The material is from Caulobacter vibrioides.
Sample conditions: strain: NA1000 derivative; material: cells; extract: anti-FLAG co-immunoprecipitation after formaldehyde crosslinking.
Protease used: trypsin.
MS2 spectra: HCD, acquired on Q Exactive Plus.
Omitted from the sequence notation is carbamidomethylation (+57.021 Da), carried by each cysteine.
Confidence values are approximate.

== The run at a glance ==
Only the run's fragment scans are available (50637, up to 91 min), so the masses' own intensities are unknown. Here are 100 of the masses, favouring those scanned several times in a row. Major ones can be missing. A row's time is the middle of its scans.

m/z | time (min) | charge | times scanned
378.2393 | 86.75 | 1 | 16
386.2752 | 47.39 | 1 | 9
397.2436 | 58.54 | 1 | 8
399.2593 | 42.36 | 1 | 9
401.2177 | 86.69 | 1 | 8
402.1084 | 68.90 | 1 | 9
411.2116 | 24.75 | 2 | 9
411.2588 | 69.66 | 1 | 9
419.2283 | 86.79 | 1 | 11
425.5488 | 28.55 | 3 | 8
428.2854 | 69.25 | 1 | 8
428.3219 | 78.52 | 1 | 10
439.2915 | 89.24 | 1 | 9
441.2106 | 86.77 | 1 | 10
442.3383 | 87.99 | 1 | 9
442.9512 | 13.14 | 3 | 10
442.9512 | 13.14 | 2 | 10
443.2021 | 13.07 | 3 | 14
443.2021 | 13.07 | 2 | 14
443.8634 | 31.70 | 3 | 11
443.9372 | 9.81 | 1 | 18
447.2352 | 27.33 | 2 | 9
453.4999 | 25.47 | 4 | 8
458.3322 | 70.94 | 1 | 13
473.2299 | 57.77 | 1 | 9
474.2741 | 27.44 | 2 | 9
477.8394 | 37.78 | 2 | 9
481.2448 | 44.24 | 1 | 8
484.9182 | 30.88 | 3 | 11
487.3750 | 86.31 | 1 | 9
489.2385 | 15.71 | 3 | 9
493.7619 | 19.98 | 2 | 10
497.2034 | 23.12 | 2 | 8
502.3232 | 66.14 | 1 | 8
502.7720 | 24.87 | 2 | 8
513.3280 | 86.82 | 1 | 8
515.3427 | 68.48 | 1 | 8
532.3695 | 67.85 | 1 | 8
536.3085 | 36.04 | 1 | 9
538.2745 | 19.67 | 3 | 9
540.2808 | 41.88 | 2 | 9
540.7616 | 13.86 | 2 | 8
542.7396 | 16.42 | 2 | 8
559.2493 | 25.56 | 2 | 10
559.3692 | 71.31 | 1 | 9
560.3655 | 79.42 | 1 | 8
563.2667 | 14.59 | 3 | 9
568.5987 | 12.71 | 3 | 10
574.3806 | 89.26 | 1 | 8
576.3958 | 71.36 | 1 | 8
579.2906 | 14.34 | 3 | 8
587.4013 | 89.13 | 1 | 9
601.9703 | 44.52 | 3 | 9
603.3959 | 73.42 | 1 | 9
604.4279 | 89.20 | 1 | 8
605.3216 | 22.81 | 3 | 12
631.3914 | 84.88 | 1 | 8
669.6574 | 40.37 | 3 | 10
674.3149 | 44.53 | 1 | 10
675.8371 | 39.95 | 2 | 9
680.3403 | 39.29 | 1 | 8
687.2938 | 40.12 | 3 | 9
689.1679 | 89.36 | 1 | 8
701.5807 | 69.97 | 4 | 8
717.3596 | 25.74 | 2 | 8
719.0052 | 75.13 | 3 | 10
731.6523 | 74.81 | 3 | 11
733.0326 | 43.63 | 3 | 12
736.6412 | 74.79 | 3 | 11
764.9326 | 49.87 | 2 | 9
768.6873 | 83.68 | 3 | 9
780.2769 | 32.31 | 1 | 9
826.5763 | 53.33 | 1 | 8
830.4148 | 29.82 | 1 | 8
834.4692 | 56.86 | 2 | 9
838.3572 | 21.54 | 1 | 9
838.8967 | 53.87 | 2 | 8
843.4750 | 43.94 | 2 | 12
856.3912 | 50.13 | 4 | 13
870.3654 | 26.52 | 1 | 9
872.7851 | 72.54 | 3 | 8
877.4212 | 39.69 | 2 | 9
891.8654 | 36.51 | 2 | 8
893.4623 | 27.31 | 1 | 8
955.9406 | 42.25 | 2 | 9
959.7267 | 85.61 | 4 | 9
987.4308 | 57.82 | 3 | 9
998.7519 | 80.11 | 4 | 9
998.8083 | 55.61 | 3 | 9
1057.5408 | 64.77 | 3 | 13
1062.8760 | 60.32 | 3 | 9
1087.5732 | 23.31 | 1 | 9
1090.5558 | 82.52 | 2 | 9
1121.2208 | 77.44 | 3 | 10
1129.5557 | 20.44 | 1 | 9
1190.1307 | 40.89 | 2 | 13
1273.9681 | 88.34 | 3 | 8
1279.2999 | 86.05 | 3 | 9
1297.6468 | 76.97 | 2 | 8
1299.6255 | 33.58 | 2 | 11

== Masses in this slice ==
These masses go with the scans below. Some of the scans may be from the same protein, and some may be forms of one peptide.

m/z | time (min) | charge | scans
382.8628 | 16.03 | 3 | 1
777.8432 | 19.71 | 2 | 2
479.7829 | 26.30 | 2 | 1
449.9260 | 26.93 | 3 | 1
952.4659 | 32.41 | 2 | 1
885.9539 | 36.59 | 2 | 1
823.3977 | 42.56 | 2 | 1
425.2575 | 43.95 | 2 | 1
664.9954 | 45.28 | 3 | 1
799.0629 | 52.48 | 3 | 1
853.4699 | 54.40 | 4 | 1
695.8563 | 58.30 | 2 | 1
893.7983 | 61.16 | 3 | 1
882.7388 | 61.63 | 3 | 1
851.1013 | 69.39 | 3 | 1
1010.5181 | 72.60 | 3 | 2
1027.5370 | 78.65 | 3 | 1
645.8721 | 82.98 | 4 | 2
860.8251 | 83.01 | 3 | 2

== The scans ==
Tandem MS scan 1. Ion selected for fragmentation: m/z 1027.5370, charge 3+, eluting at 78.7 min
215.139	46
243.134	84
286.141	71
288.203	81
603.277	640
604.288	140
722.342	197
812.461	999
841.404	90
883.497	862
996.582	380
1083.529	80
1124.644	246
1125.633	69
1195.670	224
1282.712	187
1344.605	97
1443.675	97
Putative IDs:
1. VGEPGYPSDNTLNVLELSAQLAPQVAEIR, very likely, 90%
Fragment matches: 215.14 = TL internal; 243.13 = LE internal; 286.14 = b3; 288.20 = y2; 603.28 = b6; 812.46 = y7; 883.50 = y8; 996.58 = y9; 1124.64 = y10; 1195.67 = y11; 1282.71 = y12; 1344.61 = b13; 1443.68 = b14

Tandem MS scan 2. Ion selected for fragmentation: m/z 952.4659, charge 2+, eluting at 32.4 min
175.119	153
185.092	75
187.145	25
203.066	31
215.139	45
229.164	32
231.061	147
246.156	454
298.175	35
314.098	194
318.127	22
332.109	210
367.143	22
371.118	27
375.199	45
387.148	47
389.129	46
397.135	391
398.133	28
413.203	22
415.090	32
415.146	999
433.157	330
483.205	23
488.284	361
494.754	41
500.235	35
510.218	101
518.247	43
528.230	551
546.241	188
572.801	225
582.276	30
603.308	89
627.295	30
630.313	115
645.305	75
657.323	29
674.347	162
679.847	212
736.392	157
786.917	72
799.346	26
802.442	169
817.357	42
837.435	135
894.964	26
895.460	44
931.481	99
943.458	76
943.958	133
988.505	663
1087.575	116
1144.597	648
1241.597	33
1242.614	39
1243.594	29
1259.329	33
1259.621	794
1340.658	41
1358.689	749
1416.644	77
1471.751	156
Putative IDs:
1. DDTTIVDGVGEKADIEAR, near certain, 99%
Fragment matches: 175.12 = y1; 187.15 = TI-CO internal; 203.07 = a2; 215.14 = TI internal; 231.06 = b2; 246.16 = y2; 314.10 = b3-H2O; 318.13 = DTT internal; 332.11 = b3; 375.20 = y3; 415.15 = b4-H2O; 433.16 = b4; 488.28 = y4; 494.75 = y9²⁺; 518.25 = a5; 528.23 = b5-H2O; 546.24 = b5; 572.80 = y11²⁺; 603.31 = y5; 627.30 = b6-H2O; 630.31 = y12²⁺; 645.31 = b6; 657.32 = y6-NH3; 674.35 = y6; 679.85 = y13²⁺; 736.39 = y14²⁺; 786.92 = y15²⁺; 799.35 = b8-H2O; 802.44 = y7; 817.36 = b8; 837.44 = y16²⁺; 931.48 = y8; 943.46 = p-H2O²⁺; 943.96 = p-NH3²⁺; 988.51 = y9; 1087.58 = y10; 1144.60 = y11; 1259.62 = y12; 1358.69 = y13; 1416.64 = b14

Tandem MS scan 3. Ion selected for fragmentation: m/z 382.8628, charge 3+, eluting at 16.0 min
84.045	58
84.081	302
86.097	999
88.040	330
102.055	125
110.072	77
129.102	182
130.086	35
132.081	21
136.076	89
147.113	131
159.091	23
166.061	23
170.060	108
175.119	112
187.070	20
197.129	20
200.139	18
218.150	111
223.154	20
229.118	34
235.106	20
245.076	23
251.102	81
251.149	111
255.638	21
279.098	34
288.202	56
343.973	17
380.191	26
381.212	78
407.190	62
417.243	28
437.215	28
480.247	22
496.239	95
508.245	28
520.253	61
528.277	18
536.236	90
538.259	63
Putative IDs:
1. LHEGTLDYAK, near certain, 99%
Fragment matches: 84.05 = immonium E-H2O; 84.08 = immonium K-NH3; 86.10 = immonium L/I; 88.04 = immonium D; 102.06 = immonium E; 110.07 = immonium H; 129.10 = y1-H2O; 130.09 = y1-NH3; 136.08 = immonium Y; 147.11 = y1; 187.07 = EG internal; 200.14 = y2-H2O; 218.15 = y2; 223.15 = a2; 229.12 = LD internal; 235.11 = YA internal; 251.10 = DY-CO internal; 251.15 = b2; 279.10 = DY internal; 380.19 = b3; 381.21 = y3; 437.22 = b4; 496.24 = y4; 508.25 = y9-H2O²⁺; 520.25 = b5-H2O; 538.26 = b5

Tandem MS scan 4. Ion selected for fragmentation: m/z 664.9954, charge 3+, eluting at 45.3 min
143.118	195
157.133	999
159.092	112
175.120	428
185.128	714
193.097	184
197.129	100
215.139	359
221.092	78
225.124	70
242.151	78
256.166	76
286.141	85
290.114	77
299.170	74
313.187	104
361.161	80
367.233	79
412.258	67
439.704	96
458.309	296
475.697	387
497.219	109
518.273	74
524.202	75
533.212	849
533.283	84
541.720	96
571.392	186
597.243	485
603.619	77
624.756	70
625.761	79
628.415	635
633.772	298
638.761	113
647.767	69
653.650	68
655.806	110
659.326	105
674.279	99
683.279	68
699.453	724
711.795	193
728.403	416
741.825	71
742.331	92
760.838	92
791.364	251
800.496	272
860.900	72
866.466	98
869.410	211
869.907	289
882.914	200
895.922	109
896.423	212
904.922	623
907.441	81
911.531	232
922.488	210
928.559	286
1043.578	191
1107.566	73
Putative IDs:
1. ALAGVVGDNDDQTAGIAIVR + a calcium ion in place of two protons (+37.947 Da) (site open), very likely, 90%
Fragment matches: 157.13 = a2; 175.12 = y1; 185.13 = b2; 242.15 = LAG internal; 256.17 = b3; 313.19 = b4; 412.26 = b5; 458.31 = y4; 571.39 = y5; 603.62 = y18³⁺; 628.42 = y6; 655.81 = y12²⁺; 659.33 = p-NH3³⁺; 699.45 = y7; 741.83 = y14²⁺; 742.33 = y14²⁺ isotope; 791.36 = y15²⁺; 800.50 = y8; 860.90 = y17-NH3²⁺; 869.41 = y17²⁺; 869.91 = y17²⁺ isotope; 895.92 = y18-H2O²⁺; 896.42 = y18-NH3²⁺; 904.92 = y18²⁺; 911.53 = y9-NH3; 928.56 = y9; 1043.58 = y10

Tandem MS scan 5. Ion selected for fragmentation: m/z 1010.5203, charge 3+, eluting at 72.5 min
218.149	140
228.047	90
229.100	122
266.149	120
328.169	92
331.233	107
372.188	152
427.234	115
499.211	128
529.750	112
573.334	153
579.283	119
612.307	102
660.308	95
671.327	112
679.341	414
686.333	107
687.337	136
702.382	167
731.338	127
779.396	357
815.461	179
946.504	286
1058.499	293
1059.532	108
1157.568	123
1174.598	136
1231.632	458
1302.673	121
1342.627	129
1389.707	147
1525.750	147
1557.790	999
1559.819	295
Putative IDs:
1. DKQPDFPMVVTTLPASAGDLMLENQLAK, near certain, 99%
Fragment matches: 218.15 = y2; 229.10 = PM internal; 328.17 = PMV internal; 331.23 = y3; 372.19 = b3; 427.23 = PMVV internal; 499.21 = PASAGD internal; 529.75 = b9²⁺; 573.33 = y5; 579.28 = b10²⁺; 671.33 = b12-H2O²⁺; 702.38 = y6; 731.34 = b6; 779.40 = y15²⁺; 815.46 = y7; 946.50 = y8; 1058.50 = b9; 1157.57 = b10; 1174.60 = y10; 1231.63 = y11; 1302.67 = y12; 1342.63 = b12-NH3; 1389.71 = y13; 1557.79 = y15

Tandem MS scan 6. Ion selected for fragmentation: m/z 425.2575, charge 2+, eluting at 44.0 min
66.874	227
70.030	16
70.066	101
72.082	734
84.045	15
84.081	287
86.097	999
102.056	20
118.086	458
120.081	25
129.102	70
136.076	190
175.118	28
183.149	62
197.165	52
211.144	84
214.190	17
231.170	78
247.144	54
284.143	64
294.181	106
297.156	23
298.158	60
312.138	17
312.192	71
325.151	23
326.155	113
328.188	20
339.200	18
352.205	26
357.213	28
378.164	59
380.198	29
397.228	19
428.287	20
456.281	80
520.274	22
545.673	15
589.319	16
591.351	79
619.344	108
Putative IDs:
1. KLDVYLV, very likely, 90%
Fragment matches: 72.08 = immonium V; 84.08 = immonium K-NH3; 86.10 = immonium L/I; 118.09 = y1; 136.08 = immonium Y; 214.19 = a2; 231.17 = y2; 328.19 = LDV internal; 339.20 = b3-H2O; 357.21 = b3; 378.16 = DVY internal; 428.29 = a4; 456.28 = b4; 591.35 = a5; 619.34 = b5

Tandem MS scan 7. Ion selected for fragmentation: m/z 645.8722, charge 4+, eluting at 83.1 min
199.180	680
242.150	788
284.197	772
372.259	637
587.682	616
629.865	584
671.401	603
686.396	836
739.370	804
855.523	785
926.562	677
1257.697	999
Putative IDs:
1. TALQNAASVAGLLITTEAAIVEAPKK, toss-up, 60%
2. other, toss-up, 40%
Fragment matches: 242.15 = LQ internal; 284.20 = GLL internal; 372.26 = y3; 671.40 = y6; 739.37 = b8-H2O; 855.52 = y8; 926.56 = y9; 1257.70 = y12

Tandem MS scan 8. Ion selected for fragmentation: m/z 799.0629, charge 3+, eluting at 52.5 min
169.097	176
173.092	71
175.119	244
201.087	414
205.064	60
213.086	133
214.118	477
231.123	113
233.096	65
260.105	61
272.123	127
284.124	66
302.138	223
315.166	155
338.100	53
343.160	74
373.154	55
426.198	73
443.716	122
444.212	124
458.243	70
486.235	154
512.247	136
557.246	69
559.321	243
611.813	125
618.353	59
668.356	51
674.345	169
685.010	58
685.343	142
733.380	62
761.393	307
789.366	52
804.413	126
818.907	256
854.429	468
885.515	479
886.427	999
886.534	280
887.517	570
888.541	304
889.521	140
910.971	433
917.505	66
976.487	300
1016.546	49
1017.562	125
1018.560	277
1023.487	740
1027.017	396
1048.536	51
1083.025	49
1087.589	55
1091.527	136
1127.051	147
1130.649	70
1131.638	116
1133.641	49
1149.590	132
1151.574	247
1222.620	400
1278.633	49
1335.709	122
Putative IDs:
1. AAAETMLADWIAKHPDDAEALR, near certain, 99%
Fragment matches: 173.09 = AE-CO internal; 175.12 = y1; 201.09 = AE internal; 213.09 = PD internal; 214.12 = b3; 233.10 = TM internal; 272.12 = AAE internal; 315.17 = a4; 343.16 = b4; 373.15 = ADW internal; 426.20 = b5-H2O; 443.72 = y8²⁺; 444.21 = b5; 486.24 = LADW internal; 512.25 = y9²⁺; 557.25 = b6-H2O; 559.32 = y5; 611.81 = y11²⁺; 668.36 = y12²⁺; 674.35 = y6; 761.39 = y13²⁺; 789.37 = y7; 818.91 = y14²⁺; 854.43 = y15²⁺; 886.43 = y8; 910.97 = y16²⁺; 976.49 = y17²⁺; 1023.49 = y9; 1027.02 = y18²⁺; 1083.03 = y19-NH3²⁺; 1091.53 = y19²⁺; 1127.05 = y20²⁺; 1151.57 = y10; 1222.62 = y11; 1335.71 = y12

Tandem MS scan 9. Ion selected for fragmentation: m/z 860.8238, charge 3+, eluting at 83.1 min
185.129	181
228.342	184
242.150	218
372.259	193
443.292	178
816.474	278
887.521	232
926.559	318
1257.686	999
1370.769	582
Putative IDs:
1. TALQNAASVAGLLITTEAAIVEAPKK, toss-up, 60%
2. other, toss-up, 40%
Fragment matches: 372.26 = y3; 443.29 = y4; 926.56 = y9; 1257.69 = y12; 1370.77 = y13

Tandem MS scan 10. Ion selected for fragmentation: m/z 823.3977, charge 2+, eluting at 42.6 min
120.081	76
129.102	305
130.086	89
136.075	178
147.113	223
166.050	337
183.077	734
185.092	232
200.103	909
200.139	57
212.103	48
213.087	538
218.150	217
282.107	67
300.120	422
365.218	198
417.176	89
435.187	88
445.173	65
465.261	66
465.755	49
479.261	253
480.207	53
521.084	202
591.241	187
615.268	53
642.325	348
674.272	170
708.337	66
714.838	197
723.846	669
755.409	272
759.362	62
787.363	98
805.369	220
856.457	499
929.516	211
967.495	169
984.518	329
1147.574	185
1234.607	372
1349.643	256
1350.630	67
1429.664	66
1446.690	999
Putative IDs:
1. AQPDSYQTLYNFAK, near certain, 99%
Fragment matches: 120.08 = immonium F; 129.10 = y1-H2O; 130.09 = y1-NH3; 136.08 = immonium Y; 147.11 = y1; 183.08 = b2-NH3; 185.09 = PD-CO internal; 200.10 = b2; 200.14 = y2-H2O; 213.09 = PD internal; 218.15 = y2; 282.11 = PDS-H2O internal; 300.12 = PDS internal; 365.22 = y3; 479.26 = y4; 480.21 = SYQT internal; 591.24 = PDSYQ internal; 642.33 = y5; 714.84 = y12-H2O²⁺; 723.85 = y12²⁺; 755.41 = y6; 856.46 = y7; 967.50 = y8-NH3; 984.52 = y8; 1147.57 = y9; 1234.61 = y10; 1349.64 = y11; 1429.66 = y12-NH3; 1446.69 = y12

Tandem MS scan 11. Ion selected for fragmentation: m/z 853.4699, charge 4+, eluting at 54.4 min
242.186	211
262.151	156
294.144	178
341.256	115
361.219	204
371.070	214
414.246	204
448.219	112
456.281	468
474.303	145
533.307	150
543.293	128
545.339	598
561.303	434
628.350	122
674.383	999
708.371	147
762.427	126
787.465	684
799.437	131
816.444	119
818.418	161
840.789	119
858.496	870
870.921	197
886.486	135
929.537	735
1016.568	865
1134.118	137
Putative IDs:
1. IKVDPAPDEILLKPHASGLSANQSAALEALVSR, very likely, 90%
Fragment matches: 242.19 = b2; 262.15 = y2; 341.26 = b3; 361.22 = y3; 456.28 = b4; 474.30 = y4; 545.34 = y5; 674.38 = y6; 787.47 = y7; 858.50 = y8; 929.54 = y9; 1016.57 = y10; 1134.12 = b22²⁺

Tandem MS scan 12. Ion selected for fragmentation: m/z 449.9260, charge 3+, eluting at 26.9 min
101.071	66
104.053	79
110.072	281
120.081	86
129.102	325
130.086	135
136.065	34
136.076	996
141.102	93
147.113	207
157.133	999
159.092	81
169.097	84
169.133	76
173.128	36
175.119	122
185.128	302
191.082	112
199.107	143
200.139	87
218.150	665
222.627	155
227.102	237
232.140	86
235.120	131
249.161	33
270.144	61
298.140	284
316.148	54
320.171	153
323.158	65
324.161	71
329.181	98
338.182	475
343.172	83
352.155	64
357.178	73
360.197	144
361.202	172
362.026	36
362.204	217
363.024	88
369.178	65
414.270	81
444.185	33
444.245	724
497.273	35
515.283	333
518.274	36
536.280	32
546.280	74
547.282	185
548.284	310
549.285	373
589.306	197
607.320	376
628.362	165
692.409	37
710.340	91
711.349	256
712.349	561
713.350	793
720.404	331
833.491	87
Putative IDs:
1. SIHPTAIIAPEAK, near certain, 99%
Fragment matches: 110.07 = immonium H; 129.10 = y1-H2O; 130.09 = y1-NH3; 147.11 = y1; 173.13 = a2; 200.14 = y2-H2O; 218.15 = y2; 222.63 = y4²⁺; 270.14 = PTA internal; 298.14 = APE internal; 320.17 = b3-H2O; 329.18 = y3-H2O; 338.18 = b3; 369.18 = APEA internal; 444.25 = y4; 497.27 = y5-H2O; 515.28 = y5; 518.27 = b5-H2O; 536.28 = b5; 589.31 = b6-H2O; 607.32 = b6; 628.36 = y6; 692.41 = a7; 720.40 = b7; 833.49 = b8

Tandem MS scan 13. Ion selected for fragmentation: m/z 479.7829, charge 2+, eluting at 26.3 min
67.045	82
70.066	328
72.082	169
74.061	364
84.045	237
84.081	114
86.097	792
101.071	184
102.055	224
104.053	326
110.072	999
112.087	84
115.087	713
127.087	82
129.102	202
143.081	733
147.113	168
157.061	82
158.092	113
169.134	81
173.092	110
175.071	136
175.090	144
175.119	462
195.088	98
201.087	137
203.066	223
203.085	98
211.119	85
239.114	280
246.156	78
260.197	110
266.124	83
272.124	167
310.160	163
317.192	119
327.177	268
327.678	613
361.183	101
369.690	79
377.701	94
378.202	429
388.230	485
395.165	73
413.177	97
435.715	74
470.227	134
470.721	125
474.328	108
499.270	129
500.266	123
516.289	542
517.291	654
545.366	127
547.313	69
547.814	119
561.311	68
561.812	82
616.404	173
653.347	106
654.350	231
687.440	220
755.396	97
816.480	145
Putative IDs:
1. AAEAAATLLK, near certain, 99%
Fragment matches: 74.06 = immonium T; 84.05 = immonium E-H2O; 84.08 = immonium K-NH3; 86.10 = immonium L/I; 102.06 = immonium E; 115.09 = a2; 129.10 = y1-H2O; 143.08 = b2; 147.11 = y1; 260.20 = y2; 272.12 = b3; 474.33 = y4; 545.37 = y5; 616.40 = y6; 687.44 = y7; 816.48 = y8

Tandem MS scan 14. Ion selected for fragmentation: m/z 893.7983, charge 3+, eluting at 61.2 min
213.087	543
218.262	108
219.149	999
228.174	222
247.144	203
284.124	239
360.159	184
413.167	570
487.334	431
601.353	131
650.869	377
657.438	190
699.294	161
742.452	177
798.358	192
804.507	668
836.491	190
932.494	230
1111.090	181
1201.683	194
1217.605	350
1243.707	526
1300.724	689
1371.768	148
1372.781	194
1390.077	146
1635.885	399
Putative IDs:
1. VFPDAESAAGVYTAGPNDIFAVAIRK, very likely, 90%
Fragment matches: 213.09 = PD internal; 219.15 = a2; 247.14 = b2; 284.12 = PDA internal; 413.17 = PDAE internal; 487.33 = y4; 650.87 = y12²⁺; 657.44 = y6; 804.51 = y7; 1111.09 = y22²⁺; 1243.71 = y11; 1300.72 = y12; 1371.77 = y13; 1372.78 = y13 isotope; 1635.89 = y15

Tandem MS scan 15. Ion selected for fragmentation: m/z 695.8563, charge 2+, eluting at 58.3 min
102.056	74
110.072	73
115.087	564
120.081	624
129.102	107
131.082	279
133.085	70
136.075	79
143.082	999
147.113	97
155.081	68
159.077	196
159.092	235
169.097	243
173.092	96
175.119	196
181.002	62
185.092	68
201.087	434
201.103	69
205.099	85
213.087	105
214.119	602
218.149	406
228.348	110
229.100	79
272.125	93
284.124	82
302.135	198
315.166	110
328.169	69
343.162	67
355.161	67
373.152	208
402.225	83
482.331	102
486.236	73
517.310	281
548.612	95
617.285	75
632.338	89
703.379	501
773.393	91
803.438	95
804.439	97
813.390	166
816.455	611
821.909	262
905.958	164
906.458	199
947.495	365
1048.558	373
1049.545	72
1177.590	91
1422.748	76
Against scan 8, the neutral mass is about 1004.47 Da lighter. Shared peaks include scan 8's b3 and b4. Moved by the same mass: that scan's y11 to 218.15 (y2 here).
Putative IDs:
1. AAAETMLADWIAK, near certain, 99%
Fragment matches: 102.06 = immonium E; 115.09 = a2; 129.10 = y1-H2O; 143.08 = b2; 147.11 = y1; 159.09 = immonium W; 173.09 = AE-CO internal; 201.09 = AE internal; 214.12 = b3; 218.15 = y2; 272.13 = AAE internal; 284.12 = AET-H2O internal; 302.14 = AET internal; 315.17 = a4; 343.16 = b4; 373.15 = ADW internal; 486.24 = LADW internal; 517.31 = y4; 632.34 = y5; 703.38 = y6; 816.46 = y7; 947.50 = y8; 1048.56 = y9; 1177.59 = y10

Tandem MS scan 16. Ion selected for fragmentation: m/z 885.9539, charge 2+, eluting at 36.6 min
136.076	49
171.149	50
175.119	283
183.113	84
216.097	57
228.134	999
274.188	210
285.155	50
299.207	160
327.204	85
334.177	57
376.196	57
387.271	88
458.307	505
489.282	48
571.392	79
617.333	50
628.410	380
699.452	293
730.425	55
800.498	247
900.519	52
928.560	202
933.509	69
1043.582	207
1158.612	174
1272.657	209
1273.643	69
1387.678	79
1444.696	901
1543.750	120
Against scan 4, this peptide measures about 222.07 Da lighter. The peaks in common include scan 4's y1, y4, y5, y6, y7, y8, y9 and y10.
Putative IDs:
1. AGVVGDNDDQTAGIAIVR, near certain, 99%
Fragment matches: 175.12 = y1; 228.13 = b3; 274.19 = y2; 299.21 = a4; 327.20 = b4; 387.27 = y3; 458.31 = y4; 571.39 = y5; 628.41 = y6; 699.45 = y7; 800.50 = y8; 928.56 = y9; 1043.58 = y10; 1158.61 = y11; 1272.66 = y12; 1387.68 = y13; 1444.70 = y14

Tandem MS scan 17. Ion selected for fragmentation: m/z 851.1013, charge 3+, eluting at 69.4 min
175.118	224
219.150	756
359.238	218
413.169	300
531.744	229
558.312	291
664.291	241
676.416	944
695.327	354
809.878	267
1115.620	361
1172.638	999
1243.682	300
Against scan 14, this peptide measures about 128.09 Da lighter. Moved by the same mass: that scan's y4 to 359.24 (y3 here), y7 to 676.42 (y6 here), y11 to 1115.62 (y10 here), y12 to 1172.64 (y11 here), y13 to 1243.68 (y12 here).
Putative IDs:
1. VFPDAESAAGVYTAGPNDIFAVAIR, very likely, 90%
Fragment matches: 175.12 = y1; 219.15 = a2; 359.24 = y3; 413.17 = PDAE internal; 558.31 = y10²⁺; 676.42 = y6; 1115.62 = y10; 1172.64 = y11; 1243.68 = y12

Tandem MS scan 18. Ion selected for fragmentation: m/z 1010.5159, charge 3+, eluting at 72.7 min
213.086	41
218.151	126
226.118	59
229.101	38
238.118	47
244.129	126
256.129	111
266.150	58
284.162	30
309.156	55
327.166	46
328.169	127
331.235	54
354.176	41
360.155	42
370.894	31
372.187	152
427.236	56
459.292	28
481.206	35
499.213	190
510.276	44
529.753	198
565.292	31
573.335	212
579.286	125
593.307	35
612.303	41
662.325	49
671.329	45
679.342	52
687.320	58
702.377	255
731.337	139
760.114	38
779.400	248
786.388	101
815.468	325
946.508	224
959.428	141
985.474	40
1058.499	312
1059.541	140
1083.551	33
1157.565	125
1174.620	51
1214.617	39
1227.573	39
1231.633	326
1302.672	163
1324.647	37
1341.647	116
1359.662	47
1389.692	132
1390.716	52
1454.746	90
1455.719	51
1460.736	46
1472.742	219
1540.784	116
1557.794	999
The same precursor as scan 5 and at about the same time. Recurring here: scan 5's y7, y8, y10, y11, y12, y13, y15 and y15²⁺.
Putative IDs:
1. DKQPDFPMVVTTLPASAGDLMLENQLAK, near certain, 99%
Fragment matches: 213.09 = PD internal; 218.15 = y2; 226.12 = b2-H2O; 229.10 = PM internal; 238.12 = PAS-H2O internal; 244.13 = b2; 256.13 = PAS internal; 327.17 = PASA internal; 328.17 = PMV internal; 331.24 = y3; 354.18 = b3-H2O; 360.16 = PDF internal; 372.19 = b3; 427.24 = PMVV internal; 459.29 = y4; 499.21 = PASAGD internal; 529.75 = b9²⁺; 573.34 = y5; 579.29 = b10²⁺; 671.33 = b12-H2O²⁺; 687.32 = PDFPMV internal; 702.38 = y6; 731.34 = b6; 779.40 = y15²⁺; 815.47 = y7; 946.51 = y8; 959.43 = b8; 1058.50 = b9; 1157.57 = b10; 1174.62 = y10; 1214.62 = y11-NH3; 1231.63 = y11; 1302.67 = y12; 1341.65 = b12-H2O; 1359.66 = b12; 1389.69 = y13; 1454.75 = b13-H2O; 1455.72 = b13-NH3; 1460.74 = y14; 1472.74 = b13; 1557.79 = y15

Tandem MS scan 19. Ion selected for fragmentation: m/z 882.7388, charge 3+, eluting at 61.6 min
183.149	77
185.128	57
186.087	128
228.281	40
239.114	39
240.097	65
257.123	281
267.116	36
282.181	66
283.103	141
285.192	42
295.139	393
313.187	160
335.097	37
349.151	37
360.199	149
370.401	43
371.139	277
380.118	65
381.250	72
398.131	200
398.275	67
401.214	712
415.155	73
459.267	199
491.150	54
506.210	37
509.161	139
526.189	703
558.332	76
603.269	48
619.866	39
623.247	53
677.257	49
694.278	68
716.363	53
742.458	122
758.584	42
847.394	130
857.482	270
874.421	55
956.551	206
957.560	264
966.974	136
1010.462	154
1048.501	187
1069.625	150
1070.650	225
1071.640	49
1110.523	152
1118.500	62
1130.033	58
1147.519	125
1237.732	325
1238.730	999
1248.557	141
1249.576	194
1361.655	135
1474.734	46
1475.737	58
Putative IDs:
1. QGAMYYGQSWLLTHYMLSDPER, near certain, 99%
Fragment matches: 186.09 = b2; 239.11 = b3-H2O; 240.10 = b3-NH3; 257.12 = b3; 349.15 = YGQ internal; 371.14 = b4-NH3; 401.21 = y3; 603.27 = y5; 716.36 = y6; 847.39 = y7; 874.42 = y14²⁺; 966.97 = y16²⁺; 1010.46 = y8; 1048.50 = y17²⁺; 1130.03 = y18²⁺; 1147.52 = y9; 1248.56 = y10; 1361.66 = y11; 1474.73 = y12; 1475.74 = y12 isotope

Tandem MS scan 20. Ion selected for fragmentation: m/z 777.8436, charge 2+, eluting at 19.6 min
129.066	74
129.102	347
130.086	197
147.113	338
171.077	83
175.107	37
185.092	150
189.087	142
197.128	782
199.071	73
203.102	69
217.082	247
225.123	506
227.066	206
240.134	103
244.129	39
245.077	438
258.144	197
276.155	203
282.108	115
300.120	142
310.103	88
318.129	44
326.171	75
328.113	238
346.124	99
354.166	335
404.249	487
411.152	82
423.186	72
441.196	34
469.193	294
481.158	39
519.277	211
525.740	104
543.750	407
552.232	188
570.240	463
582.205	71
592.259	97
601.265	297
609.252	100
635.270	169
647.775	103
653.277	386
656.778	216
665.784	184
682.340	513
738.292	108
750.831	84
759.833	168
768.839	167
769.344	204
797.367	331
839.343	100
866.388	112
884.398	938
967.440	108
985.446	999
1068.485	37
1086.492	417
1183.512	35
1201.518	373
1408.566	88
Putative IDs:
1. (pyro)-QIEDTTSDYDKEK, near certain, 99%
Fragment matches: 129.10 = y1-H2O; 130.09 = y1-NH3; 147.11 = y1; 171.08 = TS-H2O internal; 175.11 = TT-CO internal; 185.09 = TT-H2O internal; 189.09 = TS internal; 197.13 = a2; 199.07 = DT-H2O internal; 203.10 = TT internal; 217.08 = DT internal; 225.12 = b2; 227.07 = ED-H2O internal; 244.13 = DK internal; 245.08 = ED internal; 258.14 = y2-H2O; 276.16 = y2; 300.12 = DTT-H2O internal; 318.13 = DTT internal; 326.17 = a3; 328.11 = EDT-H2O internal; 346.12 = EDT internal; 354.17 = b3; 404.25 = y3; 441.20 = a4; 469.19 = b4; 481.16 = SDYD internal; 519.28 = y4; 543.75 = y9²⁺; 552.23 = b5-H2O; 570.24 = b5; 592.26 = y10-H2O²⁺; 601.27 = y10²⁺; 653.28 = b6-H2O; 656.78 = y11-H2O²⁺; 665.78 = y11²⁺; 682.34 = y5; 768.84 = p-H2O²⁺; 769.34 = p-H2O²⁺ isotope; 797.37 = y6; 866.39 = y7-H2O; 884.40 = y7; 967.44 = y8-H2O; 985.45 = y8; 1068.49 = y9-H2O; 1086.49 = y9; 1183.51 = y10-H2O; 1201.52 = y10; 1408.57 = b12

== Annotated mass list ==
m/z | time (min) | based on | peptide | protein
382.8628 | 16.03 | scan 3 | LHEGTLDYAK | Acyl-CoA dehydrogenase, short-chain specific (A0A0H3C7X5)
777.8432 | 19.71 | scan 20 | (pyro)-QIEDTTSDYDKEK | groEL
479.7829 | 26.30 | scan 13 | AAEAAATLLK | MA superfamily peptidase (A0A0H3C5N3)
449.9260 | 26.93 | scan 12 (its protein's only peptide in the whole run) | SIHPTAIIAPEAK | lpxA (rests on one peptide)
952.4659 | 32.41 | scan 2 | DDTTIVDGVGEKADIEAR | groEL
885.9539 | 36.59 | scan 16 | AGVVGDNDDQTAGIAIVR | groEL
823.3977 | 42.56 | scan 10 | AQPDSYQTLYNFAK | MA superfamily peptidase (A0A0H3C5N3)
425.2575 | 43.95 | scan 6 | KLDVYLV | MA superfamily peptidase (A0A0H3C5N3)
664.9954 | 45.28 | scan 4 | ALAGVVGDNDDQTAGIAIVR plus a calcium ion in place of two protons (+37.947 Da), site not determined | groEL
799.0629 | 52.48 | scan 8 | AAAETMLADWIAKHPDDAEALR | MA superfamily peptidase (A0A0H3C5N3)
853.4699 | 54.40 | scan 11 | IKVDPAPDEILLKPHASGLSANQSAALEALVSR | cpaD
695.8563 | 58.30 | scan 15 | AAAETMLADWIAK | MA superfamily peptidase (A0A0H3C5N3)
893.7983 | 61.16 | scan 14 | VFPDAESAAGVYTAGPNDIFAVAIRK | MA superfamily peptidase (A0A0H3C5N3)
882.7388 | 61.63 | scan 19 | QGAMYYGQSWLLTHYMLSDPER | MA superfamily peptidase (A0A0H3C5N3)
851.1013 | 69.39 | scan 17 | VFPDAESAAGVYTAGPNDIFAVAIR | MA superfamily peptidase (A0A0H3C5N3)
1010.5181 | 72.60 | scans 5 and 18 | DKQPDFPMVVTTLPASAGDLMLENQLAK | MA superfamily peptidase (A0A0H3C5N3)
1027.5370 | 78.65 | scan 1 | VGEPGYPSDNTLNVLELSAQLAPQVAEIR | MA superfamily peptidase (A0A0H3C5N3)
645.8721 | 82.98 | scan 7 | TALQNAASVAGLLITTEAAIVEAPKK (uncertain) | groEL, if the peptide is right
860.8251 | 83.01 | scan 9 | TALQNAASVAGLLITTEAAIVEAPKK (uncertain) | groEL, if the peptide is right

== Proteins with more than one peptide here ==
- Scans 1, 5, 6, 8, 10, 13, 14, 15, 17, 18 and 19: 10 peptides of MA superfamily peptidase (CCNA_01121, A0A0H3C5N3). These scans cover residues 83-89, 98-123, 207-228, 280-307, 350-371, 408-421, 424-452 and 484-493 of its 504 residues.
- Scans 2, 4, 16 and 20: 4 peptides of Chaperonin GroEL (groEL, B8H163). These scans cover residues 328-345, 352-364 and 425-444 of its 547 residues. Scans 7 and 9 may belong here too.